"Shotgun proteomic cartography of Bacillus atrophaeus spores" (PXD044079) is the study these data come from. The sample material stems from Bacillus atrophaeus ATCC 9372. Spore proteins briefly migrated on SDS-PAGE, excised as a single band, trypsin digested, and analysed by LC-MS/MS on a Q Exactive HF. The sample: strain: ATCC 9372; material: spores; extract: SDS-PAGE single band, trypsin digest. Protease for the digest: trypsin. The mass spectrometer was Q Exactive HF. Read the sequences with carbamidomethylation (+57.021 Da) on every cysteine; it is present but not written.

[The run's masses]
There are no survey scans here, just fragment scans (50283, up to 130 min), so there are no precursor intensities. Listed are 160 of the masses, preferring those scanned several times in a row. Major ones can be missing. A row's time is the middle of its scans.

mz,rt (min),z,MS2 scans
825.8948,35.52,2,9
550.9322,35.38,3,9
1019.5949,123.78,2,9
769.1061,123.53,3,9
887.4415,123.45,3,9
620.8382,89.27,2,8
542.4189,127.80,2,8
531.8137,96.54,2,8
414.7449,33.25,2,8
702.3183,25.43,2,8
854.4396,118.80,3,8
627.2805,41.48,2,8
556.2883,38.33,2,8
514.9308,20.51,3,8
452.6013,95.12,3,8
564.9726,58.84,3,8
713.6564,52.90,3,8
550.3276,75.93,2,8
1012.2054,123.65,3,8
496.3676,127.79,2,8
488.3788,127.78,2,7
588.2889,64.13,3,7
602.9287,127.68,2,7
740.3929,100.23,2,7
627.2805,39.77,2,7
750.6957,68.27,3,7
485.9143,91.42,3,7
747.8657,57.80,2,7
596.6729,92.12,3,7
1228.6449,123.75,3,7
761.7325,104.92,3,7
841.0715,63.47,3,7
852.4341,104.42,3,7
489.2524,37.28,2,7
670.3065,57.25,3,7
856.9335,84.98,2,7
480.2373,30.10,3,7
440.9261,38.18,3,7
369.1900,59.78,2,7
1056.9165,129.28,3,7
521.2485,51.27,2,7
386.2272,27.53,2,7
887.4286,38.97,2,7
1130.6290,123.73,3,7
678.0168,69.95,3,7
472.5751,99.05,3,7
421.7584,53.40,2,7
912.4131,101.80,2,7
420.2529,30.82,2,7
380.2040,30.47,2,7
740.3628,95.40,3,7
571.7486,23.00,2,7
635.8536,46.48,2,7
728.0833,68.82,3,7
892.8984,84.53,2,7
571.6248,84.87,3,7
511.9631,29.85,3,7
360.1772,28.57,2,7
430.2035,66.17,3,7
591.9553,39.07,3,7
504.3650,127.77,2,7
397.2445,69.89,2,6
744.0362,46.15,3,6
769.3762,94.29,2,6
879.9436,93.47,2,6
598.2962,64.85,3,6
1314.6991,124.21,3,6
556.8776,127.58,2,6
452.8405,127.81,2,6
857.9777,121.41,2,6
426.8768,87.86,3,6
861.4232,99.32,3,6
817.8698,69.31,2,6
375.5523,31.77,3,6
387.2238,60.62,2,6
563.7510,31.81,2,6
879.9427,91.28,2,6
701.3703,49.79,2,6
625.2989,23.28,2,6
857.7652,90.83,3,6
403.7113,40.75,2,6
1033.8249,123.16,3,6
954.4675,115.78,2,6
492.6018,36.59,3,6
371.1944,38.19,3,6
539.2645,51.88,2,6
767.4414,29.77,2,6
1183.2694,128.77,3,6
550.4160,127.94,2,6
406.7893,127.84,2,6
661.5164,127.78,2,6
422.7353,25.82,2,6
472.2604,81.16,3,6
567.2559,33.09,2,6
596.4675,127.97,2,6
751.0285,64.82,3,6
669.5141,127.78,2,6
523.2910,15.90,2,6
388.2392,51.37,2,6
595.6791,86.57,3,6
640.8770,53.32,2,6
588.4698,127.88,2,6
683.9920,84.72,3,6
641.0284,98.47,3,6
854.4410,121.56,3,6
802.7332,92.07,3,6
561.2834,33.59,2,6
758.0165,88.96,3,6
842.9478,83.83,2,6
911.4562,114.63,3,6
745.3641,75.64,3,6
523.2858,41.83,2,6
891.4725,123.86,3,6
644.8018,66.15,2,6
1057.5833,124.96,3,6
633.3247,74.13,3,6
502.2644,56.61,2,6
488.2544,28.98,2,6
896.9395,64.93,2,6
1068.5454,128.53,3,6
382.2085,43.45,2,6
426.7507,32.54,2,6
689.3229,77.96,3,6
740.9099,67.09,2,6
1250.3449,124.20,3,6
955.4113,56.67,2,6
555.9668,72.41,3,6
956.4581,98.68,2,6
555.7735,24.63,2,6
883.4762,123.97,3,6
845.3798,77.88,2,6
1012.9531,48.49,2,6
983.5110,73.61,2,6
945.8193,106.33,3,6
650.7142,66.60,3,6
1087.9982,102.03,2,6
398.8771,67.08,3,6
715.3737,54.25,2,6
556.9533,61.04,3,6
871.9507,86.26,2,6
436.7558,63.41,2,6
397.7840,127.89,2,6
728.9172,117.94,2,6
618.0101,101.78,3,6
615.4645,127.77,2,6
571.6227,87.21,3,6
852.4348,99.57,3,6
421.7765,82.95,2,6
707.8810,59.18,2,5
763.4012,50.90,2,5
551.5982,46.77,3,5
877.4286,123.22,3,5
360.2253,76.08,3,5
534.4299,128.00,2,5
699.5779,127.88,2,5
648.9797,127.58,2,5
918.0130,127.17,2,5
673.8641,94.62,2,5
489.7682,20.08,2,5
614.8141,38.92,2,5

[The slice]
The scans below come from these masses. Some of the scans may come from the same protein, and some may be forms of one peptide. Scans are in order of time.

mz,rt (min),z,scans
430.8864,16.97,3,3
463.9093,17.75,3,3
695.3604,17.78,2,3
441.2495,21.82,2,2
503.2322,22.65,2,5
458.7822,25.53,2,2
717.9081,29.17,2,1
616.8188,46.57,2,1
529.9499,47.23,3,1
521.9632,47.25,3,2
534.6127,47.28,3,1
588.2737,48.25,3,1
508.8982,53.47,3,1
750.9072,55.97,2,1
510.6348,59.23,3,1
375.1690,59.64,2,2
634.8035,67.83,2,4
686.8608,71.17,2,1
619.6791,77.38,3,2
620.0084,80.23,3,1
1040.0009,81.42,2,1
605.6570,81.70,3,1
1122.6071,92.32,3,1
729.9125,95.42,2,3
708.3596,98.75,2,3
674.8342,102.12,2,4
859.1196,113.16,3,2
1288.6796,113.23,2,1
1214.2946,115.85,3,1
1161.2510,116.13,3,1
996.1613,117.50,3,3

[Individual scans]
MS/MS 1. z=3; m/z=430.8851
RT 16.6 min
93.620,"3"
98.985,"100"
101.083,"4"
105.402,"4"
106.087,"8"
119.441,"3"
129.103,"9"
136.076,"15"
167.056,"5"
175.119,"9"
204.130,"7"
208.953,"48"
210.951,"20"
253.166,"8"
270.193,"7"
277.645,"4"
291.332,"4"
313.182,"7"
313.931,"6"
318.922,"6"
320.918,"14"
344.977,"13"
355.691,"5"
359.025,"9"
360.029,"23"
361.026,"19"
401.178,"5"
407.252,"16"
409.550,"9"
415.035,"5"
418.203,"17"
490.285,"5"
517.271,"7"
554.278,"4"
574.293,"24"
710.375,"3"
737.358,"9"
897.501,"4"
Peak assignments: 136.076 Imm-Y, 175.119 y1, 204.130 b3++, 253.166 b2-NH3, 270.193 b2, 277.645 b4++, 401.178 y3-NH3, 407.252 b3, 409.550 p-CH4SO+++, 418.203 y3, 490.285 b4-CH4SO, 517.271 y4, 554.278 b4, 574.293 y5, 710.375 b6-CH4SO, 737.358 y6
Rank 1: LRHM[Oxidation]YGVNER (0.99)
Protein: Small ribosomal subunit protein uS4 (rpsD, A0ABM5LZZ5)

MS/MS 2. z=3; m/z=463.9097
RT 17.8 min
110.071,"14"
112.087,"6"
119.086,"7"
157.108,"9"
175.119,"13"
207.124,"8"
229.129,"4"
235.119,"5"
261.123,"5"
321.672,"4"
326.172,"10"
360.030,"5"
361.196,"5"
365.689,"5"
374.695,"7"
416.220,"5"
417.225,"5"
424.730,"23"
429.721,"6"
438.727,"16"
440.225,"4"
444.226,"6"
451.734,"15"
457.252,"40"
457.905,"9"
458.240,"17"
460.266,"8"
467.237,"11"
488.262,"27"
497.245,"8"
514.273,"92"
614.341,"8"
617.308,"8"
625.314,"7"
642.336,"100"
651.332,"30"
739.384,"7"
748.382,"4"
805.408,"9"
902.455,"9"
Peak assignments: 110.071 Imm-H, 112.087 Imm-R-NH3, 157.108 y1-H2O, 175.119 y1, 207.124 int(PH-CO), 229.129 y4++, 235.119 int(PH), 261.123 int(PY), 321.672 b6++, 326.172 y6++, 361.196 b7-H2O++, 374.695 y7++, 417.225 b3, 429.721 b8-H2O++, 438.727 b8++, 440.225 y4-NH3, 451.734 y9++, 457.252 y4, 457.905 p-H2O+++, 460.266 a4, 467.237 b9++, 488.262 b4, 497.245 y5-NH3, 514.273 y5, 614.341 a6, 617.308 y12++, 625.314 b6-NH3, 642.336 b6, 651.332 y6, 739.384 b7, 748.382 y7, 805.408 y8, 902.455 y9
Rank 1: RPYAPGPHGPGQR (0.99)
Protein: Small ribosomal subunit protein uS4 (rpsD, A0ABM5LZZ5)

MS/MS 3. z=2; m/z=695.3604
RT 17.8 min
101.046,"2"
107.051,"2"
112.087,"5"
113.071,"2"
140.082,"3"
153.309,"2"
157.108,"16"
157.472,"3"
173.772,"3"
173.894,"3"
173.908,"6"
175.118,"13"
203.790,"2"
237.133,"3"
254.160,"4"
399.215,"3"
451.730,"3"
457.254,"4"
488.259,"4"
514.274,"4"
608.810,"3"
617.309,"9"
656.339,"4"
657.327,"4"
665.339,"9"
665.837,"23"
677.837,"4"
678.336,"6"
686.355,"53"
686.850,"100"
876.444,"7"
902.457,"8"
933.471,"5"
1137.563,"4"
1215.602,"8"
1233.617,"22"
The same neutral mass as scan 2, in a different charge state and at about the same time. Shared peaks include scan 2's b4, y1, y4, y5, y9, y9++ and y12++.
Peak assignments: 112.087 Imm-R-NH3, 157.108 y1-H2O, 175.118 y1, 237.133 b2-NH3, 254.160 b2, 399.215 b3-H2O, 451.730 y9++, 457.254 y4, 488.259 b4, 514.274 y5, 617.309 y12++, 686.355 p-H2O++, 686.850 p-NH3++, 876.444 b8, 902.457 y9, 933.471 b9, 1215.602 b12, 1233.617 y12
Rank 1: RPYAPGPHGPGQR (0.99)
Protein: Small ribosomal subunit protein uS4 (rpsD, A0ABM5LZZ5)

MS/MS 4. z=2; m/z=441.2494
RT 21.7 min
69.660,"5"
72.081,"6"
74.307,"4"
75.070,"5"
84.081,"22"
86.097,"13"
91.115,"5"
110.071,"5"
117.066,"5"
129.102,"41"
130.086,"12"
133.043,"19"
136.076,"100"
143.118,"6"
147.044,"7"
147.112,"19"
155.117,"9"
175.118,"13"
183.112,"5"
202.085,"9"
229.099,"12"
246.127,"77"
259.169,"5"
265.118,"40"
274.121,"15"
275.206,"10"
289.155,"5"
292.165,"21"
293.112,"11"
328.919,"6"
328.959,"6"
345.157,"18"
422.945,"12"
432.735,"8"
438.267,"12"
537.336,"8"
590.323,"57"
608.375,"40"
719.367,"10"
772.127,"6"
Peak assignments: 72.081 Imm-V, 84.081 Imm-K-NH3, 86.097 Imm-L/I, 129.102 y1-H2O, 130.086 y1-NH3, 133.043 a1, 136.076 Imm-Y, 147.112 y1, 246.127 a2, 274.121 b2, 275.206 y2, 292.165 int(YK), 345.157 b3, 432.735 p-NH3++, 438.267 y3, 537.336 y4, 608.375 y5
Rank 1: CLAVYKK (0.99)
Protein: Sporulation-specific protease (BATR1942_18825, A0ABM5M3F6)

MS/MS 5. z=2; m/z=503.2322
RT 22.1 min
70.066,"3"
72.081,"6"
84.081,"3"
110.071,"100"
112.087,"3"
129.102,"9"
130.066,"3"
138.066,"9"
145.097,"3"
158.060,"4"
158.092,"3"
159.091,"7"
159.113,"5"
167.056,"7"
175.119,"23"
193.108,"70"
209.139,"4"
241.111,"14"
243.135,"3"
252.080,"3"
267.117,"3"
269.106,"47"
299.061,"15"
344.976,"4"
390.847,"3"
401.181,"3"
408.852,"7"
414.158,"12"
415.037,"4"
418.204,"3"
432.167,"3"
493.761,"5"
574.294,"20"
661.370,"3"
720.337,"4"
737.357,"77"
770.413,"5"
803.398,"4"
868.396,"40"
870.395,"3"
Compared with scan 1, the neutral mass is about 285.18 Da lighter. Recurring here: that scan's y1, y3, y5 and y6.
Peak assignments: 72.081 Imm-V, 110.071 Imm-H, 112.087 Imm-R-NH3, 158.092 y1-NH3, 175.119 y1, 241.111 a2, 269.106 b2, 401.181 y3-NH3, 414.158 b3-H2O, 418.204 y3, 432.167 b3, 574.294 y5, 720.337 y6-NH3, 737.357 y6, 868.396 y7
Rank 1: HMYGVNER (0.99)
Protein: Small ribosomal subunit protein uS4 (rpsD, A0ABM5LZZ5)

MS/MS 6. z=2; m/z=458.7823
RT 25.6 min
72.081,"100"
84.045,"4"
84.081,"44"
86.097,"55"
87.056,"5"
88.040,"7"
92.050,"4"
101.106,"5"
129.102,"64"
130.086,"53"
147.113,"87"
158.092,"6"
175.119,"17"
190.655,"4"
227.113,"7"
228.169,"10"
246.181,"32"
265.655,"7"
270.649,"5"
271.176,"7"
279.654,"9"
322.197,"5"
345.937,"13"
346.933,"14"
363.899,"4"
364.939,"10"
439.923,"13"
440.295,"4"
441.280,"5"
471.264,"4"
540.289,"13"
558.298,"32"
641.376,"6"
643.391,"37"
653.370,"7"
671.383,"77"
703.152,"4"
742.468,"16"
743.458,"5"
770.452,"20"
Peak assignments: 72.081 Imm-V, 84.081 Imm-K-NH3, 86.097 Imm-L/I, 87.056 Imm-N, 101.106 Imm-K, 129.102 y1-H2O, 130.086 y1-NH3, 147.113 y1, 227.113 b2-NH3, 228.169 y2-H2O, 246.181 y2, 270.649 b5-H2O++, 279.654 b5++, 471.264 b4, 540.289 b5-H2O, 558.298 b5, 643.391 a6, 653.370 b6-H2O, 671.383 b6, 770.452 b7
Rank 1: SRNLSIVK (0.99)
Protein: Small ribosomal subunit protein uS4 (rpsD, A0ABM5LZZ5)

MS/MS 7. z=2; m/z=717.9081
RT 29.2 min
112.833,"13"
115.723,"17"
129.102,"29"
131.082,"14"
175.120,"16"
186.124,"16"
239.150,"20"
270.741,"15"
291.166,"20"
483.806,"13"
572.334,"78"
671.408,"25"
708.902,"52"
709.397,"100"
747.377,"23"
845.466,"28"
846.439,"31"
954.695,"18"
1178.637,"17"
Peak assignments: 129.102 y1-H2O, 186.124 y2-H2O, 239.150 b2-H2O, 291.166 y3, 572.334 y6, 671.408 y7, 708.902 p-H2O++, 709.397 p-NH3++, 747.377 b6-NH3, 845.466 b7-H2O, 846.439 b7-NH3, 1178.637 y11
Rank 1: QKQEHLVPLASGK (0.90)
Protein: Acyl-CoA dehydrogenase, short-chain specific (BATR1942_07185, A0ABM5LX68)

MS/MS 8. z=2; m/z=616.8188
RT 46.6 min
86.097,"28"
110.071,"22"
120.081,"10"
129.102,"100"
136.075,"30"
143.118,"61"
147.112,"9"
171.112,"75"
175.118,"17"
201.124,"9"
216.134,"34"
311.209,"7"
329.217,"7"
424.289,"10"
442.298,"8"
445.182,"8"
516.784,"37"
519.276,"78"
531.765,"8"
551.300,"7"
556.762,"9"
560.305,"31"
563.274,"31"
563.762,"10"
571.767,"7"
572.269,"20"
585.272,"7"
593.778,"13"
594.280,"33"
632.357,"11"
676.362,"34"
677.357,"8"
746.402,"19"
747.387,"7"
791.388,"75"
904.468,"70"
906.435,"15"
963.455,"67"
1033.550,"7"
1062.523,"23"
Peak assignments: 86.097 Imm-L/I, 129.102 y1-H2O, 143.118 a2, 147.112 y1, 171.112 b2, 216.134 y2-H2O, 445.182 int(GCNL), 519.276 y5, 531.765 y10++, 632.357 y6, 746.402 y7, 906.435 y8, 963.455 y9, 1062.523 y10
Rank 1: AVVGCNLPSTSK (0.99)
Protein: Glycosyltransferase (BATR1942_15665, A0ABM5M1T8)
Probably mixed in: ISKLDLSETAR, 2+, precursor 616.85. Ions: 175.118 y1, 201.124 b2, 329.217 b3, 442.298 b4, 563.274 y5, 676.362 y6, 791.388 y7, 904.468 y8

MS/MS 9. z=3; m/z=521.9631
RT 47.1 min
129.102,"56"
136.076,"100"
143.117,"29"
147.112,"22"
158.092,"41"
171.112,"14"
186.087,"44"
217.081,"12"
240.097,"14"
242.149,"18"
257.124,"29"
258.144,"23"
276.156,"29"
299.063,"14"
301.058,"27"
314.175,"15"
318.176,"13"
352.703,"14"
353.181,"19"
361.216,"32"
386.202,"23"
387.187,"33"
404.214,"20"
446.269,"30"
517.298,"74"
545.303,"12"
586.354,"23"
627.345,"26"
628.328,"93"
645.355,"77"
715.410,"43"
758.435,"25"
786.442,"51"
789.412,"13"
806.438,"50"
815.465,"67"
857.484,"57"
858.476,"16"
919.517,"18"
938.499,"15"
Peak assignments: 129.102 b2++, 136.076 Imm-Y, 143.117 int(GL-CO), 147.112 y1, 171.112 int(GL), 217.081 int(SE), 242.149 int(LQ), 258.144 y2-H2O, 276.156 y2, 314.175 y5-H2O++, 386.202 y3-H2O, 387.187 y3-NH3, 404.214 y3, 517.298 y4, 586.354 b5, 627.345 y5-H2O, 628.328 y5-NH3, 645.355 y5, 758.435 y6, 789.412 b7-NH3, 806.438 b7, 815.465 y7, 919.517 b8
Rank 1: KKLSEYGLQLQEK (0.99)
Protein: Small ribosomal subunit protein uS4 (rpsD, A0ABM5LZZ5)
Probably mixed in: NAAAGLNLGGGK, 2+, precursor 521.79. Ions: 186.087 b2, 257.124 b3, 318.176 y4, 545.303 y6, 715.410 y8, 786.442 y9, 857.484 y10

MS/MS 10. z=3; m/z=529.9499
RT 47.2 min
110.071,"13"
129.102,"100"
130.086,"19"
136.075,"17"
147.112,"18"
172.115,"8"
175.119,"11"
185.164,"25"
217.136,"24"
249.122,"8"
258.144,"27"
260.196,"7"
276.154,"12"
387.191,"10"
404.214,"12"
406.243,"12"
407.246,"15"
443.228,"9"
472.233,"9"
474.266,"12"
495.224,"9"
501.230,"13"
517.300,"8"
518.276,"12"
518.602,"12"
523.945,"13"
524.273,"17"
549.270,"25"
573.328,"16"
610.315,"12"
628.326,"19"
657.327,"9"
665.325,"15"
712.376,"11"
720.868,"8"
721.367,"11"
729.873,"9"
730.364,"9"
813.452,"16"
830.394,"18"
Against scan 9, the neutral mass is about 23.96 Da heavier. Recurring here: that scan's b2++, y1, y2, y3 and y4. Shifted by that mass: scan 9's b5 to 610.315, b7 to 830.394.
Peak assignments: 129.102 b2++, 130.086 y1-NH3, 136.075 Imm-Y, 147.112 y1, 258.144 y2-H2O, 276.154 y2, 387.191 b6++, 404.214 y3, 517.300 y4, 523.945 p-H2O+++, 524.273 p-NH3+++, 610.315 b5, 628.326 y5-NH3, 657.327 y11-H2O++, 721.367 b12++, 730.364 y12++, 830.394 b7
Rank 1: KKLSEYGLQLQEK plus an aluminium ion in place of three protons (+23.958 Da), site not determined (0.90)
Protein: Small ribosomal subunit protein uS4 (rpsD, A0ABM5LZZ5)

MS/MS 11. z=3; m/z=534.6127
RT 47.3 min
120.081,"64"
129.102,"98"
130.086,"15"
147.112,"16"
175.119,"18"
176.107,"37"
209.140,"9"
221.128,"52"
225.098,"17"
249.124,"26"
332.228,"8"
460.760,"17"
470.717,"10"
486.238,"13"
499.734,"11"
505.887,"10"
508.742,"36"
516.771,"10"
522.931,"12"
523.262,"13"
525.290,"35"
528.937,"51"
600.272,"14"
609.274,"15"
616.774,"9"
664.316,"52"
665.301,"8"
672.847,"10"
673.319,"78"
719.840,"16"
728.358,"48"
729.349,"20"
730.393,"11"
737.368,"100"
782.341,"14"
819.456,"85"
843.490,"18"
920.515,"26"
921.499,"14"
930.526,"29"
Peak assignments: none
Rank 1: unknown

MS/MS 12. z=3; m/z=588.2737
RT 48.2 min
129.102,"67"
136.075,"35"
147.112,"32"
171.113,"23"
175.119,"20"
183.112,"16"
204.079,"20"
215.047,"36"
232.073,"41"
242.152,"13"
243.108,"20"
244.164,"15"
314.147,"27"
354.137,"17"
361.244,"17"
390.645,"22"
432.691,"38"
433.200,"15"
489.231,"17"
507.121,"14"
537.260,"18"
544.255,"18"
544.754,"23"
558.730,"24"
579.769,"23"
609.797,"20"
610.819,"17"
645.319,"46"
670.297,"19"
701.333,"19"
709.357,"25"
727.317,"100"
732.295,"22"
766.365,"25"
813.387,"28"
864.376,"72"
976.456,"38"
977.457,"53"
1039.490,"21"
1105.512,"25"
Peak assignments: 136.075 Imm-Y, 175.119 y1, 204.079 a2, 232.073 b2, 243.108 int(NQ), 314.147 int(NQA), 432.691 y8++, 489.231 y9++, 544.255 y10-H2O++, 544.754 y10-NH3++, 609.797 y11++, 645.319 y12++, 670.297 y6, 709.357 y13++, 727.317 y7, 766.365 y14++, 864.376 y8, 977.457 y9, 1105.512 y10
Rank 1: ACNQAIQIHGGSGYMR (0.99)
Protein: Acyl-CoA dehydrogenase, short-chain specific (BATR1942_07185, A0ABM5LX68)

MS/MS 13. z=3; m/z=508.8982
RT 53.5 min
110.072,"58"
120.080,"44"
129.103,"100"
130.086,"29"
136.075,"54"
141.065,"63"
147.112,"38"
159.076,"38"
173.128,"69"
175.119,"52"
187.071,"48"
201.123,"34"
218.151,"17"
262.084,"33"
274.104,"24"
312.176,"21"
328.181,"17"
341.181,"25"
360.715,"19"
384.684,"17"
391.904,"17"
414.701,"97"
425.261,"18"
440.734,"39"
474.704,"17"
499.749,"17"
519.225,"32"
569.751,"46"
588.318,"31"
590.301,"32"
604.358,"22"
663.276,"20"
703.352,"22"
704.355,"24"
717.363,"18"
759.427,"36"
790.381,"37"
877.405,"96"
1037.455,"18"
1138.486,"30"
Peak assignments: 110.072 Imm-H, 136.075 Imm-Y, 159.076 a2, 173.128 int(SI-CO), 175.119 y1, 187.071 b2, 201.123 int(SI), 262.084 int(TC), 274.104 b3, 312.176 y2, 425.261 y3, 519.225 y8++, 569.751 y9++, 588.318 y4, 703.352 y5, 790.381 y6, 877.405 y7, 1037.455 y8, 1138.486 y9
Rank 1: ADSITCSSDYLHR (0.99)
Protein: Glycosyltransferase (BATR1942_15665, A0ABM5M1T8)

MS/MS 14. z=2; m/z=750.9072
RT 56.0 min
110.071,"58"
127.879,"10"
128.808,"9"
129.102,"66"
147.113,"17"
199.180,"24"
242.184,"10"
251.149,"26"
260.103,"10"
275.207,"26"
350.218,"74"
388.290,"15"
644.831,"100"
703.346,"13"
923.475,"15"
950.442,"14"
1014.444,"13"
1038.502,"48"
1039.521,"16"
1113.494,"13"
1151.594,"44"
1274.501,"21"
Peak assignments: 110.071 Imm-H, 129.102 y1-H2O, 147.113 y1, 242.184 int(LK), 251.149 int(LH), 275.207 y2, 350.218 b3, 388.290 y3, 644.831 y11++, 923.475 y8, 950.442 b9, 1038.502 y9, 1151.594 y10
Rank 1: VLHLDGDEAYLKK (0.99)
Protein: Sporulation-specific protease (BATR1942_18825, A0ABM5M3F6)

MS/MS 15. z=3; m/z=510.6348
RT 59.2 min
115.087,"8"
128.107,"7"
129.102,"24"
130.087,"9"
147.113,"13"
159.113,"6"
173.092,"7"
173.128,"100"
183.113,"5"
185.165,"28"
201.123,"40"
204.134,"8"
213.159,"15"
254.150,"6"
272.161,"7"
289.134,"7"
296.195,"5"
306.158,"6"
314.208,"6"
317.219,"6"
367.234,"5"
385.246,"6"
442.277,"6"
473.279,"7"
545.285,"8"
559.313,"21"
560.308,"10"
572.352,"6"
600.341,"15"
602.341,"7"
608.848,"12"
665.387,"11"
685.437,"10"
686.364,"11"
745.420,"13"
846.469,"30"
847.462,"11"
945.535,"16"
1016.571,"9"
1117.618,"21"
Peak assignments: 129.102 y1-H2O, 130.087 y1-NH3, 147.113 y1, 159.113 y3++, 173.092 int(TA), 173.128 a2, 183.113 b2-H2O, 185.165 int(VI-CO), 201.123 b2, 204.134 y2, 213.159 int(VI), 254.150 int(VTA-H2O), 272.161 int(VTA), 296.195 b3-H2O, 314.208 b3, 317.219 y3, 385.246 int(IVTA), 559.313 y11++, 560.308 y5, 600.341 y12-NH3++, 608.848 y12++, 665.387 y13++, 745.420 y7, 846.469 y8, 945.535 y9, 1016.571 y10, 1117.618 y11
Rank 1: TVIVTAVTGKNELGK (0.99)
Protein: Acyl-CoA dehydrogenase, short-chain specific (BATR1942_07185, A0ABM5LX68)

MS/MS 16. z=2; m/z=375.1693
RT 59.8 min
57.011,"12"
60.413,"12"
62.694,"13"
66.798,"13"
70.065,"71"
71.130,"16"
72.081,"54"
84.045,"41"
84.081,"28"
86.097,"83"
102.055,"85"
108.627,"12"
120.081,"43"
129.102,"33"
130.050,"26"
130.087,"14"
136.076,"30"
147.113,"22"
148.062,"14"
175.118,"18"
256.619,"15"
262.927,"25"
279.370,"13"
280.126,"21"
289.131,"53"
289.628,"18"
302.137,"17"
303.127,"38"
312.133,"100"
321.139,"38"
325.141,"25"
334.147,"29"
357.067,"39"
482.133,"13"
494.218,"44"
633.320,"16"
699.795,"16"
Peak assignments: none
Rank 1: no peptide assigned

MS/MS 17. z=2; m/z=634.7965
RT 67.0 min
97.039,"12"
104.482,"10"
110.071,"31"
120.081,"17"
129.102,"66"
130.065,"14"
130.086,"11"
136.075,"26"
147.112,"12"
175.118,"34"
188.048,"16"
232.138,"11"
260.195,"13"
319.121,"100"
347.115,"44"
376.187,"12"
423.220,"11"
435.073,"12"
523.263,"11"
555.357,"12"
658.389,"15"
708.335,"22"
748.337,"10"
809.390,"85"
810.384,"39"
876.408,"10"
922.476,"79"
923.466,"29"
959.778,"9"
Peak assignments: 136.075 Imm-Y, 175.118 y1, 319.121 a2, 347.115 b2, 523.263 y4, 708.335 y6, 809.390 y7, 922.476 y8
Rank 1: CWITNANYAR (0.99)
Protein: Acyl-CoA dehydrogenase, short-chain specific (BATR1942_07185, A0ABM5LX68)

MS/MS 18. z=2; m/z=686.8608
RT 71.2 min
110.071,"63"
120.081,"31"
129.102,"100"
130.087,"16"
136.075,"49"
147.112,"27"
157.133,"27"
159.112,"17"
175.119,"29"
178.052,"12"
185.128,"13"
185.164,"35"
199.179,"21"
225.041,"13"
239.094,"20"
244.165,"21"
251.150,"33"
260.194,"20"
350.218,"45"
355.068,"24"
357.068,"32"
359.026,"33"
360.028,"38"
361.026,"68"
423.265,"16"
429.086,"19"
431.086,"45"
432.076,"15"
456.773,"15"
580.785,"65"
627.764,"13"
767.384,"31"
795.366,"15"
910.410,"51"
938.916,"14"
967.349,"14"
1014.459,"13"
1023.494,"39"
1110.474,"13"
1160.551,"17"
Against scan 14, this peptide measures about 128.09 Da lighter. The peaks in common include that scan's b3 and y1. Moved by the same mass, divided by the ion's charge: that scan's y3 to 260.194 (y2 here), y9 to 910.410 (y8 here), y10 to 1023.494 (y9 here), y11++ to 580.785 (y10++ here).
Peak assignments: 110.071 Imm-H, 129.102 y1-H2O, 130.087 y1-NH3, 136.075 Imm-Y, 147.112 y1, 185.164 a2, 260.194 y2, 350.218 b3, 580.785 y10++, 910.410 y8, 1023.494 y9, 1160.551 y10
Rank 1: VLHLDGDEAYLK (0.99)
Protein: Sporulation-specific protease (BATR1942_18825, A0ABM5M3F6)

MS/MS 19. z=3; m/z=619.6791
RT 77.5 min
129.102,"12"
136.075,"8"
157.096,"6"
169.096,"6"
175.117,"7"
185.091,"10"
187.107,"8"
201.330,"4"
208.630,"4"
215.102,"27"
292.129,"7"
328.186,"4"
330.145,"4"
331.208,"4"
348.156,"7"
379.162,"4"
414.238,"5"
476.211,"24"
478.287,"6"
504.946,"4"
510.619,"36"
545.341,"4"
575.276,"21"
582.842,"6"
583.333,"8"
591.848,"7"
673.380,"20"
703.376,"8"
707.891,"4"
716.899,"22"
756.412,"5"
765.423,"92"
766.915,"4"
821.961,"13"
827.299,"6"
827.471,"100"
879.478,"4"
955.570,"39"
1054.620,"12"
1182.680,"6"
Peak assignments: 129.102 int(GV-CO), 136.075 Imm-Y, 157.096 int(GV), 175.117 y1, 185.091 int(PS), 187.107 a2, 215.102 b2, 292.129 int(YQ), 328.186 b3, 330.145 int(PSY-H2O), 331.208 y3, 348.156 int(PSY), 379.162 int(SYQ), 414.238 y8++, 476.211 int(PSYQ), 478.287 y9++, 510.619 y14+++, 545.341 y5, 575.276 int(PSYQV), 582.842 y11-H2O++, 583.333 y11-NH3++, 591.848 y11++, 673.380 y12++, 703.376 int(PSYQVK), 707.891 y13-H2O++, 716.899 y13++, 756.412 y14-H2O++, 765.423 y14++, 821.961 y15++, 827.471 y8, 879.478 y16++, 955.570 y9, 1054.620 y10, 1182.680 y11
Rank 1: VDIPSYQVKPGQTIGVR (0.99)
Protein: Small ribosomal subunit protein uS4 (rpsD, A0ABM5LZZ5)

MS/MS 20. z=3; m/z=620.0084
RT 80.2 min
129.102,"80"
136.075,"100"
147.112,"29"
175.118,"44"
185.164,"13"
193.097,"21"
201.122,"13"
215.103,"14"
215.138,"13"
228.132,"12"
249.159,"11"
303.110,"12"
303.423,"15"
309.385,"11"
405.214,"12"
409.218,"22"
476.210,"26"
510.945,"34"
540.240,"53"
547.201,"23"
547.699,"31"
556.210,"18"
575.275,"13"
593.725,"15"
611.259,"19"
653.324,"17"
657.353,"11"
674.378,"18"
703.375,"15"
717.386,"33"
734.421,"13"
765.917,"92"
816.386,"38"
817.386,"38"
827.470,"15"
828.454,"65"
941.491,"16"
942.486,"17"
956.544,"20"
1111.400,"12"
Relative to scan 19, this peptide measures about 0.99 Da heavier. The peaks in common include that scan's b2 and y1. Shifted by that mass, divided by the ion's charge: scan 19's y8 to 828.454, y9 to 956.544, y13++ to 717.386, y14++ to 765.917, y14+++ to 510.945.
Peak assignments: 136.075 Imm-Y, 175.118 y1, 215.103 b2, 476.210 int(PSYQ), 510.945 y14+++, 657.353 b12++, 674.378 y6, 703.375 int(PSYQVK), 717.386 y13++, 765.917 y14++, 828.454 y8, 956.544 y9
Rank 1: VDIPSYQVKPGQ[Deamidated]TIGVR (0.75); or other (0.25)
Protein: Small ribosomal subunit protein uS4 (rpsD, A0ABM5LZZ5), if the peptide is right

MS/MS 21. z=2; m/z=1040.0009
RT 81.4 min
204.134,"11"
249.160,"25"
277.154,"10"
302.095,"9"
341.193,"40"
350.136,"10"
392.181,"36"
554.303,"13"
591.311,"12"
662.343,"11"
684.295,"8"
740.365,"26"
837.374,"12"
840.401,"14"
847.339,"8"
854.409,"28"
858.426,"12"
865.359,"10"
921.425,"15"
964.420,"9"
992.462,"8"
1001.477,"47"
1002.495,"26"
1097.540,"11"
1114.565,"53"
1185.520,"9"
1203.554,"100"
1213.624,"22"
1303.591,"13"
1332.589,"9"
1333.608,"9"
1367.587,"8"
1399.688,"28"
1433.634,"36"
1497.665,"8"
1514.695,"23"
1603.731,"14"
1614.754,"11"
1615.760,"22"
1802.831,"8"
Peak assignments: 591.311 y6, 662.343 y7, 858.426 b9-H2O, 921.425 y10, 992.462 y11, 1185.520 y13-H2O, 1203.554 y13, 1332.589 y14, 1433.634 y15, 1603.731 y17
Rank 1: ALGSFGLTEPNAGSDAGGTQTK (0.90)
Protein: Acyl-CoA dehydrogenase, short-chain specific (BATR1942_07185, A0ABM5LX68)
Probably mixed in: LYDATDGEVLFNGENVHGK, 2+, precursor 1039.50. Ions: 204.134 y2, 277.154 b2, 341.193 y3, 392.181 b3, 554.303 y5, 740.365 y7, 854.409 y8, 865.359 b8, 964.420 b9, 1001.477 y9, 1114.565 y10, 1213.624 y11, 1399.688 y13, 1615.760 y15

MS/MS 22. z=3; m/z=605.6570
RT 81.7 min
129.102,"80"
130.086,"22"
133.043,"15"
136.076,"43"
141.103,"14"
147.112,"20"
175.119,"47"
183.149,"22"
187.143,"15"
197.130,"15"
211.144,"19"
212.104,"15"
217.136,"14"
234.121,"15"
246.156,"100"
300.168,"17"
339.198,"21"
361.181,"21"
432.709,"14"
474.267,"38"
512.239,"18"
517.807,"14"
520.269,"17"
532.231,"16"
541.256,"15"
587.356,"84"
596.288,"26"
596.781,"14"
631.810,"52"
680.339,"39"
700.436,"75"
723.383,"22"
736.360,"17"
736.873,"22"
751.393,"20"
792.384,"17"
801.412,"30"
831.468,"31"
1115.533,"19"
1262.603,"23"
Peak assignments: 175.119 y1, 187.143 a2, 197.130 b2-H2O, 246.156 y2, 361.181 y3, 474.267 y4, 587.356 y5, 700.436 y6, 723.383 b7, 831.468 y7, 1115.533 b10
Rank 1: LTGKHGENFMILLDAR (0.98)
Protein: Small ribosomal subunit protein uS4 (rpsD, A0ABM5LZZ5)

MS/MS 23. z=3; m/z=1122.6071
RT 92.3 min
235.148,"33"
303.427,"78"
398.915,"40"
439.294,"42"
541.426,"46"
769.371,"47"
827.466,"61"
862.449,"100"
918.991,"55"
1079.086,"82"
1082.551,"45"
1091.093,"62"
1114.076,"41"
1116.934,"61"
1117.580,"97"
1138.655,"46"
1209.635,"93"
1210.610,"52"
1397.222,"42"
Peak assignments: 769.371 b7, 827.466 y8, 862.449 b16++, 918.991 b17++, 1079.086 y20++, 1116.934 p-NH3+++, 1209.635 b11
Rank 1: [Gln->pyro-Glu]-QLVNHGHILVDGSRVDIPSYQVKPGQTIGVR (0.60); or other (0.40)
Protein: Small ribosomal subunit protein uS4 (rpsD, A0ABM5LZZ5), if the peptide is right

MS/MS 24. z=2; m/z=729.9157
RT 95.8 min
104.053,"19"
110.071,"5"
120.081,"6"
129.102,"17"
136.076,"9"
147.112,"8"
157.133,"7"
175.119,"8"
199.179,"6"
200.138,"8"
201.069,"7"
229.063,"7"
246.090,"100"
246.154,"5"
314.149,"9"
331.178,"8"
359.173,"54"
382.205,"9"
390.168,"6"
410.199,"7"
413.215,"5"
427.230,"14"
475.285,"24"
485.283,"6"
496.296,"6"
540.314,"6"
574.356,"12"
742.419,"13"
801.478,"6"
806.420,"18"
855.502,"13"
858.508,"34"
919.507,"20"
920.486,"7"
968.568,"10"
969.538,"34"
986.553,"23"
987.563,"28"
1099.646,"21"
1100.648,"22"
Peak assignments: 104.053 Imm-M, 129.102 y1-H2O, 147.112 y1, 229.063 b2-NH3, 246.090 b2, 331.178 a3, 359.173 b3, 413.215 int(IQGN), 475.285 y5, 574.356 y6, 801.478 y8, 858.508 y9, 969.538 y10-NH3, 986.553 y10, 987.563 y10 isotope, 1099.646 y11, 1100.648 y11 isotope
Rank 1: MNIIQGNLVGTGLK selected as M+1 (0.90)
Protein: 6,7-dimethyl-8-ribityllumazine synthase (ribH, A0ABM5LYD6)

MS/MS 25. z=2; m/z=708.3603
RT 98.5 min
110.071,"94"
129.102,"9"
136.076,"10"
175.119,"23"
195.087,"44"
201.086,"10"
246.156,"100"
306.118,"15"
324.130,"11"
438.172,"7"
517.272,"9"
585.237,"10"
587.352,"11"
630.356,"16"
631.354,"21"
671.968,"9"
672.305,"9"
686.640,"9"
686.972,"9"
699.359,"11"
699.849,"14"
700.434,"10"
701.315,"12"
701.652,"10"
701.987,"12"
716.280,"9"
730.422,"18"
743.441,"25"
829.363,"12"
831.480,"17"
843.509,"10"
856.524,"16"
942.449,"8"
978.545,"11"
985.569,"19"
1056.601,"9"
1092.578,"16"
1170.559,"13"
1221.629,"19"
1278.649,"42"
Compared with scan 22, this peptide measures about 399.24 Da lighter. Shared peaks include scan 22's y1, y2, y5, y6 and y7. Shifted by that mass: that scan's b10 to 716.280 (b6 here).
Peak assignments: 110.071 Imm-H, 175.119 y1, 195.087 b2, 246.156 y2, 306.118 b3-H2O, 324.130 b3, 438.172 b4, 585.237 b5, 587.352 y5, 699.359 p-H2O++, 699.849 p-NH3++, 700.434 y6, 716.280 b6, 829.363 b7, 831.480 y7, 942.449 b8, 978.545 y8, 1092.578 y9, 1170.559 b10, 1221.629 y10, 1278.649 y11
Rank 1: HGENFMILLDAR (0.99)
Protein: Small ribosomal subunit protein uS4 (rpsD, A0ABM5LZZ5)

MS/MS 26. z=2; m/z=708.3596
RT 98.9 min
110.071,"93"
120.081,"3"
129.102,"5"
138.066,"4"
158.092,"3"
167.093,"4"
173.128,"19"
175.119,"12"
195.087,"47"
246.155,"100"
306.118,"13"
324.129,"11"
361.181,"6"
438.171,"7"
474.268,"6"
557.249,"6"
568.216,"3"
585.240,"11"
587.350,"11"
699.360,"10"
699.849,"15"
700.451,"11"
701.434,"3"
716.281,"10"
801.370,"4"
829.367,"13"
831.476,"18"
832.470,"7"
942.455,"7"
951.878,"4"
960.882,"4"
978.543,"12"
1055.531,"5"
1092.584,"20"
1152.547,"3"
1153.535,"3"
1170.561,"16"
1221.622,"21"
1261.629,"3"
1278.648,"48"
The same precursor as scan 25 and at about the same time. Recurring here: that scan's y1, y2, y5, y7, y8, y9, y10 and y11.
Peak assignments: 110.071 Imm-H, 120.081 Imm-F, 158.092 y1-NH3, 167.093 a2, 175.119 y1, 195.087 b2, 246.155 y2, 306.118 b3-H2O, 324.129 b3, 361.181 y3, 438.171 b4, 474.268 y4, 557.249 a5, 568.216 b5-NH3, 585.240 b5, 587.350 y5, 699.849 p-NH3++, 716.281 b6, 801.370 a7, 829.367 b7, 831.476 y7, 942.455 b8, 978.543 y8, 1055.531 b9, 1092.584 y9, 1152.547 b10-H2O, 1153.535 b10-NH3, 1170.561 b10, 1221.622 y10, 1261.629 y11-NH3, 1278.648 y11
Rank 1: HGENFMILLDAR (0.99)
Protein: Small ribosomal subunit protein uS4 (rpsD, A0ABM5LZZ5)

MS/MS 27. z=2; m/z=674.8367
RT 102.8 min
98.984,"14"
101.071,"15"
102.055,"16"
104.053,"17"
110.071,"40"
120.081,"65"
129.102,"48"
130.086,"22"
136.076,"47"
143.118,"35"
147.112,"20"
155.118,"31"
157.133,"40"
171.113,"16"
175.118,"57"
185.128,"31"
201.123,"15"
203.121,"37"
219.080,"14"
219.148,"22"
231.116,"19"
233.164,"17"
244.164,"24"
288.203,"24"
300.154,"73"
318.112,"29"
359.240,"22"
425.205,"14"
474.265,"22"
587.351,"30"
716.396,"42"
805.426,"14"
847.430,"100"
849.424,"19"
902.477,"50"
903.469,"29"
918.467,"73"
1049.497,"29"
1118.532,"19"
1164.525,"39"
Peak assignments: 102.055 Imm-E, 104.053 Imm-M, 157.133 a2, 175.118 y1, 185.128 b2, 300.154 b3, 318.112 int(ADM), 359.240 y3, 474.265 y4, 587.351 y5, 716.396 y6, 847.430 y7, 918.467 y8, 1049.497 y9, 1164.525 y10
Rank 1: LADMAMEIDLAR (0.99)
Protein: Acyl-CoA dehydrogenase, short-chain specific (BATR1942_07185, A0ABM5LX68)

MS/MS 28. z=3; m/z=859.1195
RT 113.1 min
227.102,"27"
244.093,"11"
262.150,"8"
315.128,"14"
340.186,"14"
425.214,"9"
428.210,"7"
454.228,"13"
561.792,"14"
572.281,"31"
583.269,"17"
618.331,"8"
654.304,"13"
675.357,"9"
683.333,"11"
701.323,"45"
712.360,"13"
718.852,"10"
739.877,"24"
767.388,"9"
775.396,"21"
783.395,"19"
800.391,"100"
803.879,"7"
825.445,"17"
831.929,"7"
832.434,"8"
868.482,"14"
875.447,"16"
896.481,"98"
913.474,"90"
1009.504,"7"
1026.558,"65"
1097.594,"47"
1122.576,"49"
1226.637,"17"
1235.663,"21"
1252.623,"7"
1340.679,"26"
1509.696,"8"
Peak assignments: 227.102 int(PE), 244.093 int(NE), 262.150 y2, 315.128 int(NEA), 340.186 b3, 425.214 y3, 428.210 int(INEA), 454.228 int(PEIN), 561.792 b10++, 572.281 y4, 583.269 int(PEINE), 618.331 b11++, 654.304 int(PEINEA), 675.357 b12++, 701.323 y5, 712.360 b6, 739.877 b13++, 775.396 b14++, 783.395 y13-NH3++, 800.391 y6, 825.445 b7, 831.929 b15++, 832.434 b15++ isotope, 868.482 a8, 896.481 b8, 913.474 y7, 1026.558 y8, 1097.594 y9, 1122.576 b10, 1226.637 y10, 1235.663 b11, 1340.679 y11
Rank 1: LPERSELAPEINEALIVEFYSR (0.99)
Protein: Small ribosomal subunit protein uS4 (rpsD, A0ABM5LZZ5)

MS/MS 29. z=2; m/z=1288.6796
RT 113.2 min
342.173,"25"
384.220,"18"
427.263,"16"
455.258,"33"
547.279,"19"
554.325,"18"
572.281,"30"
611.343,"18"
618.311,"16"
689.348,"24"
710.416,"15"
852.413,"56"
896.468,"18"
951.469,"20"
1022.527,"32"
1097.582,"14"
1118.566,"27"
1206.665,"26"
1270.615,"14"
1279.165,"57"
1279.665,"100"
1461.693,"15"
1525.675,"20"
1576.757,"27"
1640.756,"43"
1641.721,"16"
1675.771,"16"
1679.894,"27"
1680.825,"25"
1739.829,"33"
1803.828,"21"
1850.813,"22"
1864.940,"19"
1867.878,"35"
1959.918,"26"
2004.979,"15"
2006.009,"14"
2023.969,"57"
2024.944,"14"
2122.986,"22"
Peak assignments: 572.281 y4, 896.468 b8, 1097.582 y9, 1118.566 y19++, 1461.693 b13-NH3
Rank 1: LPERSELAPEINEALIVEFYSR selected as M+1 (0.55); or other (0.45)
Protein: Small ribosomal subunit protein uS4 (rpsD, A0ABM5LZZ5), if the peptide is right

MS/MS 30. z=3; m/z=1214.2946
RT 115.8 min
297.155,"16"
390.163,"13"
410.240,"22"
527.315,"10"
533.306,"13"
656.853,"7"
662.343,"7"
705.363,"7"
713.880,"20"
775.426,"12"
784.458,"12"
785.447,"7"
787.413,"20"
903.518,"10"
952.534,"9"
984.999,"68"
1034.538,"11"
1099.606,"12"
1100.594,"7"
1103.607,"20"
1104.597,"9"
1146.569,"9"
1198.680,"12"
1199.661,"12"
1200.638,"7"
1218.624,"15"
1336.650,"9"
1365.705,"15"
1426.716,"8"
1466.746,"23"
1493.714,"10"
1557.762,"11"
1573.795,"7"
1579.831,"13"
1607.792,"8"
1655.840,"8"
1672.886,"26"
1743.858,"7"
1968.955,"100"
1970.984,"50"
Peak assignments: 297.155 b3-H2O, 390.163 int(PEY), 410.240 b4-H2O, 527.315 b5, 533.306 y5, 656.853 b12++, 662.343 y6, 705.363 b13-NH3++, 713.880 b13++, 775.426 y7, 784.458 b7, 787.413 b14++, 903.518 y8, 952.534 b9-H2O, 984.999 y17++, 1034.538 y18++, 1099.606 b10, 1103.607 y10, 1198.680 b11, 1200.638 y11-H2O, 1218.624 y11, 1365.705 y12, 1466.746 y13, 1493.714 y26++, 1557.762 y27++, 1573.795 b14, 1579.831 y14, 1655.840 b15-NH3, 1672.886 b15, 1968.955 y17
Rank 1: NLSIVKESVEVNNFVPEYLTFDAEKLEGSLTR (0.99)
Protein: Small ribosomal subunit protein uS4 (rpsD, A0ABM5LZZ5)

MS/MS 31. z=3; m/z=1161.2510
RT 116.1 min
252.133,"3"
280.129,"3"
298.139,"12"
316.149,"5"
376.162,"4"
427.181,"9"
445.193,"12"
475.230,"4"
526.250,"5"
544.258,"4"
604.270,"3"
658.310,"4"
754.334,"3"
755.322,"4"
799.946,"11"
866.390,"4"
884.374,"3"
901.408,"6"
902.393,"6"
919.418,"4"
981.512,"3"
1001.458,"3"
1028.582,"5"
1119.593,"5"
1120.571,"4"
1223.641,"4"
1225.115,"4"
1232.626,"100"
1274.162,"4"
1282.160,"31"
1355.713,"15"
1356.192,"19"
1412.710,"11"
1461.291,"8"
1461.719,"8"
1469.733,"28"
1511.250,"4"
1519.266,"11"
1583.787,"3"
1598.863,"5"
Peak assignments: 298.139 b3-H2O, 316.149 b3, 376.162 int(NNF), 427.181 b4-H2O, 445.193 b4, 475.230 int(VNNF), 526.250 b5-H2O, 544.258 b5, 658.310 b6, 754.334 b7-H2O, 755.322 b7-NH3, 799.946 y14++, 901.408 b8-H2O, 902.393 b8-NH3, 919.418 b8, 981.512 y17++, 1001.458 b9-NH3, 1028.582 y9, 1119.593 y19++, 1223.641 y21-H2O++, 1232.626 y21++, 1282.160 y22++, 1355.713 y23++, 1412.710 y24++, 1469.733 y25++, 1519.266 y26++, 1583.787 y27++, 1598.863 y14
Rank 1: ESVEVNNFVPEYLTFDAEKLEGSLTRLPER (0.90)
Protein: Small ribosomal subunit protein uS4 (rpsD, A0ABM5LZZ5)

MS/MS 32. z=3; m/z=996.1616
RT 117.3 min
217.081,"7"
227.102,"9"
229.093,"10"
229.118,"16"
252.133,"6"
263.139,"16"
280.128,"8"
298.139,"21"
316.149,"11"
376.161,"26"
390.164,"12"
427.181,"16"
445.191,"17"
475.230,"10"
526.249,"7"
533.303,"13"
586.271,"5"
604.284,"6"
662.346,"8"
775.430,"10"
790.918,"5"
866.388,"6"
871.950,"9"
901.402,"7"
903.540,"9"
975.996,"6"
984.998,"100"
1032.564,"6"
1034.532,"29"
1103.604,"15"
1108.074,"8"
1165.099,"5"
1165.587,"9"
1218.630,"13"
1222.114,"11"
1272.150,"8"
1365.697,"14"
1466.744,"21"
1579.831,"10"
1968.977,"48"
Against scan 31, the neutral mass is about 495.27 Da lighter. Shared peaks include scan 31's b3 and b4. Moved by the same mass, divided by the ion's charge: that scan's y9 to 533.303 (y5 here), y14 to 1103.604 (y10 here), y19++ to 871.950 (y15++ here), y21++ to 984.998 (y17++ here), y22++ to 1034.532 (y18++ here).
Peak assignments: 217.081 b2, 227.102 int(PE), 229.093 int(NN), 229.118 int(VE), 298.139 b3-H2O, 316.149 b3, 376.161 int(NNF), 390.164 int(PEY), 427.181 b4-H2O, 445.191 b4, 475.230 int(VNNF), 526.249 b5-H2O, 533.303 y5, 662.346 y6, 775.430 y7, 871.950 y15++, 901.402 b8-H2O, 975.996 y17-H2O++, 984.998 y17++, 1032.564 y9, 1034.532 y18++, 1103.604 y10, 1108.074 y19++, 1218.630 y11, 1222.114 y21++, 1365.697 y12, 1466.744 y13, 1579.831 y14, 1968.977 y17
Rank 1: ESVEVNNFVPEYLTFDAEKLEGSLTR (0.99)
Protein: Small ribosomal subunit protein uS4 (rpsD, A0ABM5LZZ5)

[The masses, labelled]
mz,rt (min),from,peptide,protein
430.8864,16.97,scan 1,LRHM[Oxidation]YGVNER,rpsD
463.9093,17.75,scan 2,RPYAPGPHGPGQR,rpsD
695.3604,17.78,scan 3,RPYAPGPHGPGQR,rpsD
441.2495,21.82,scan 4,CLAVYKK,Sporulation-specific protease (A0ABM5M3F6)
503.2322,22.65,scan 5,HMYGVNER,rpsD
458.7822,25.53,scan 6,SRNLSIVK,rpsD
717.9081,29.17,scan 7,QKQEHLVPLASGK,"Acyl-CoA dehydrogenase, short-chain specific (A0ABM5LX68)"
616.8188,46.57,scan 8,AVVGCNLPSTSK,Glycosyltransferase (A0ABM5M1T8)
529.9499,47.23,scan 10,KKLSEYGLQLQEK + an aluminium ion in place of three protons (+23.958 Da) (site open),rpsD
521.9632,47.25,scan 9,KKLSEYGLQLQEK,rpsD
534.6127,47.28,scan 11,no label,-
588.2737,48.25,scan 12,ACNQAIQIHGGSGYMR,"Acyl-CoA dehydrogenase, short-chain specific (A0ABM5LX68)"
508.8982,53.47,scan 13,ADSITCSSDYLHR,Glycosyltransferase (A0ABM5M1T8)
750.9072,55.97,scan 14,VLHLDGDEAYLKK,Sporulation-specific protease (A0ABM5M3F6)
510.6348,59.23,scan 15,TVIVTAVTGKNELGK,"Acyl-CoA dehydrogenase, short-chain specific (A0ABM5LX68)"
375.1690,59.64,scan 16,no label,-
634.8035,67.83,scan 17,CWITNANYAR,"Acyl-CoA dehydrogenase, short-chain specific (A0ABM5LX68)"
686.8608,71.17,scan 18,VLHLDGDEAYLK,Sporulation-specific protease (A0ABM5M3F6)
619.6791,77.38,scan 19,VDIPSYQVKPGQTIGVR,rpsD
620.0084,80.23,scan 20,VDIPSYQVKPGQ[Deamidated]TIGVR (uncertain),"rpsD, if the peptide is right"
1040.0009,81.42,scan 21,ALGSFGLTEPNAGSDAGGTQTK,"Acyl-CoA dehydrogenase, short-chain specific (A0ABM5LX68)"
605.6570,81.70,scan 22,LTGKHGENFMILLDAR,rpsD
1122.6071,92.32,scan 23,[Gln->pyro-Glu]-QLVNHGHILVDGSRVDIPSYQVKPGQTIGVR (uncertain),"rpsD, if the peptide is right"
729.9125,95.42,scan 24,MNIIQGNLVGTGLK selected as M+1,ribH
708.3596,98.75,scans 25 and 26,HGENFMILLDAR,rpsD
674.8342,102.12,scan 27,LADMAMEIDLAR,"Acyl-CoA dehydrogenase, short-chain specific (A0ABM5LX68)"
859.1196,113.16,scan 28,LPERSELAPEINEALIVEFYSR,rpsD
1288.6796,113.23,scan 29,LPERSELAPEINEALIVEFYSR selected as M+1 (uncertain),"rpsD, if the peptide is right"
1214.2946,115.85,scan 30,NLSIVKESVEVNNFVPEYLTFDAEKLEGSLTR,rpsD
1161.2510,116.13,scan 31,ESVEVNNFVPEYLTFDAEKLEGSLTRLPER,rpsD
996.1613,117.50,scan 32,ESVEVNNFVPEYLTFDAEKLEGSLTR,rpsD

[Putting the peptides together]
- Scans 1, 2, 3, 5, 6, 9, 10, 19, 22, 25, 26, 28, 30, 31 and 32: 12 peptides of Small ribosomal subunit protein uS4 (rpsD, A0ABM5LZZ5). These scans cover residues 29-54, 57-66, 78-93, 126-142 and 145-200 of its 200 residues. Scans 20, 23 and 29 may belong here too.
- Scans 4, 14 and 18: 3 peptides of Sporulation-specific protease (BATR1942_18825, A0ABM5M3F6). These scans cover residues 111-130 of its 291 residues.
- Scans 7, 12, 15, 17, 21 and 27: 6 peptides of Acyl-CoA dehydrogenase, short-chain specific (BATR1942_07185, A0ABM5LX68). These scans cover residues 106-140, 155-179, 286-297 and 331-346 of its 380 residues.
- Scans 8 and 13: 2 peptides of Glycosyltransferase (BATR1942_15665, A0ABM5M1T8). These scans cover residues 168-180 and 323-334 of its 398 residues.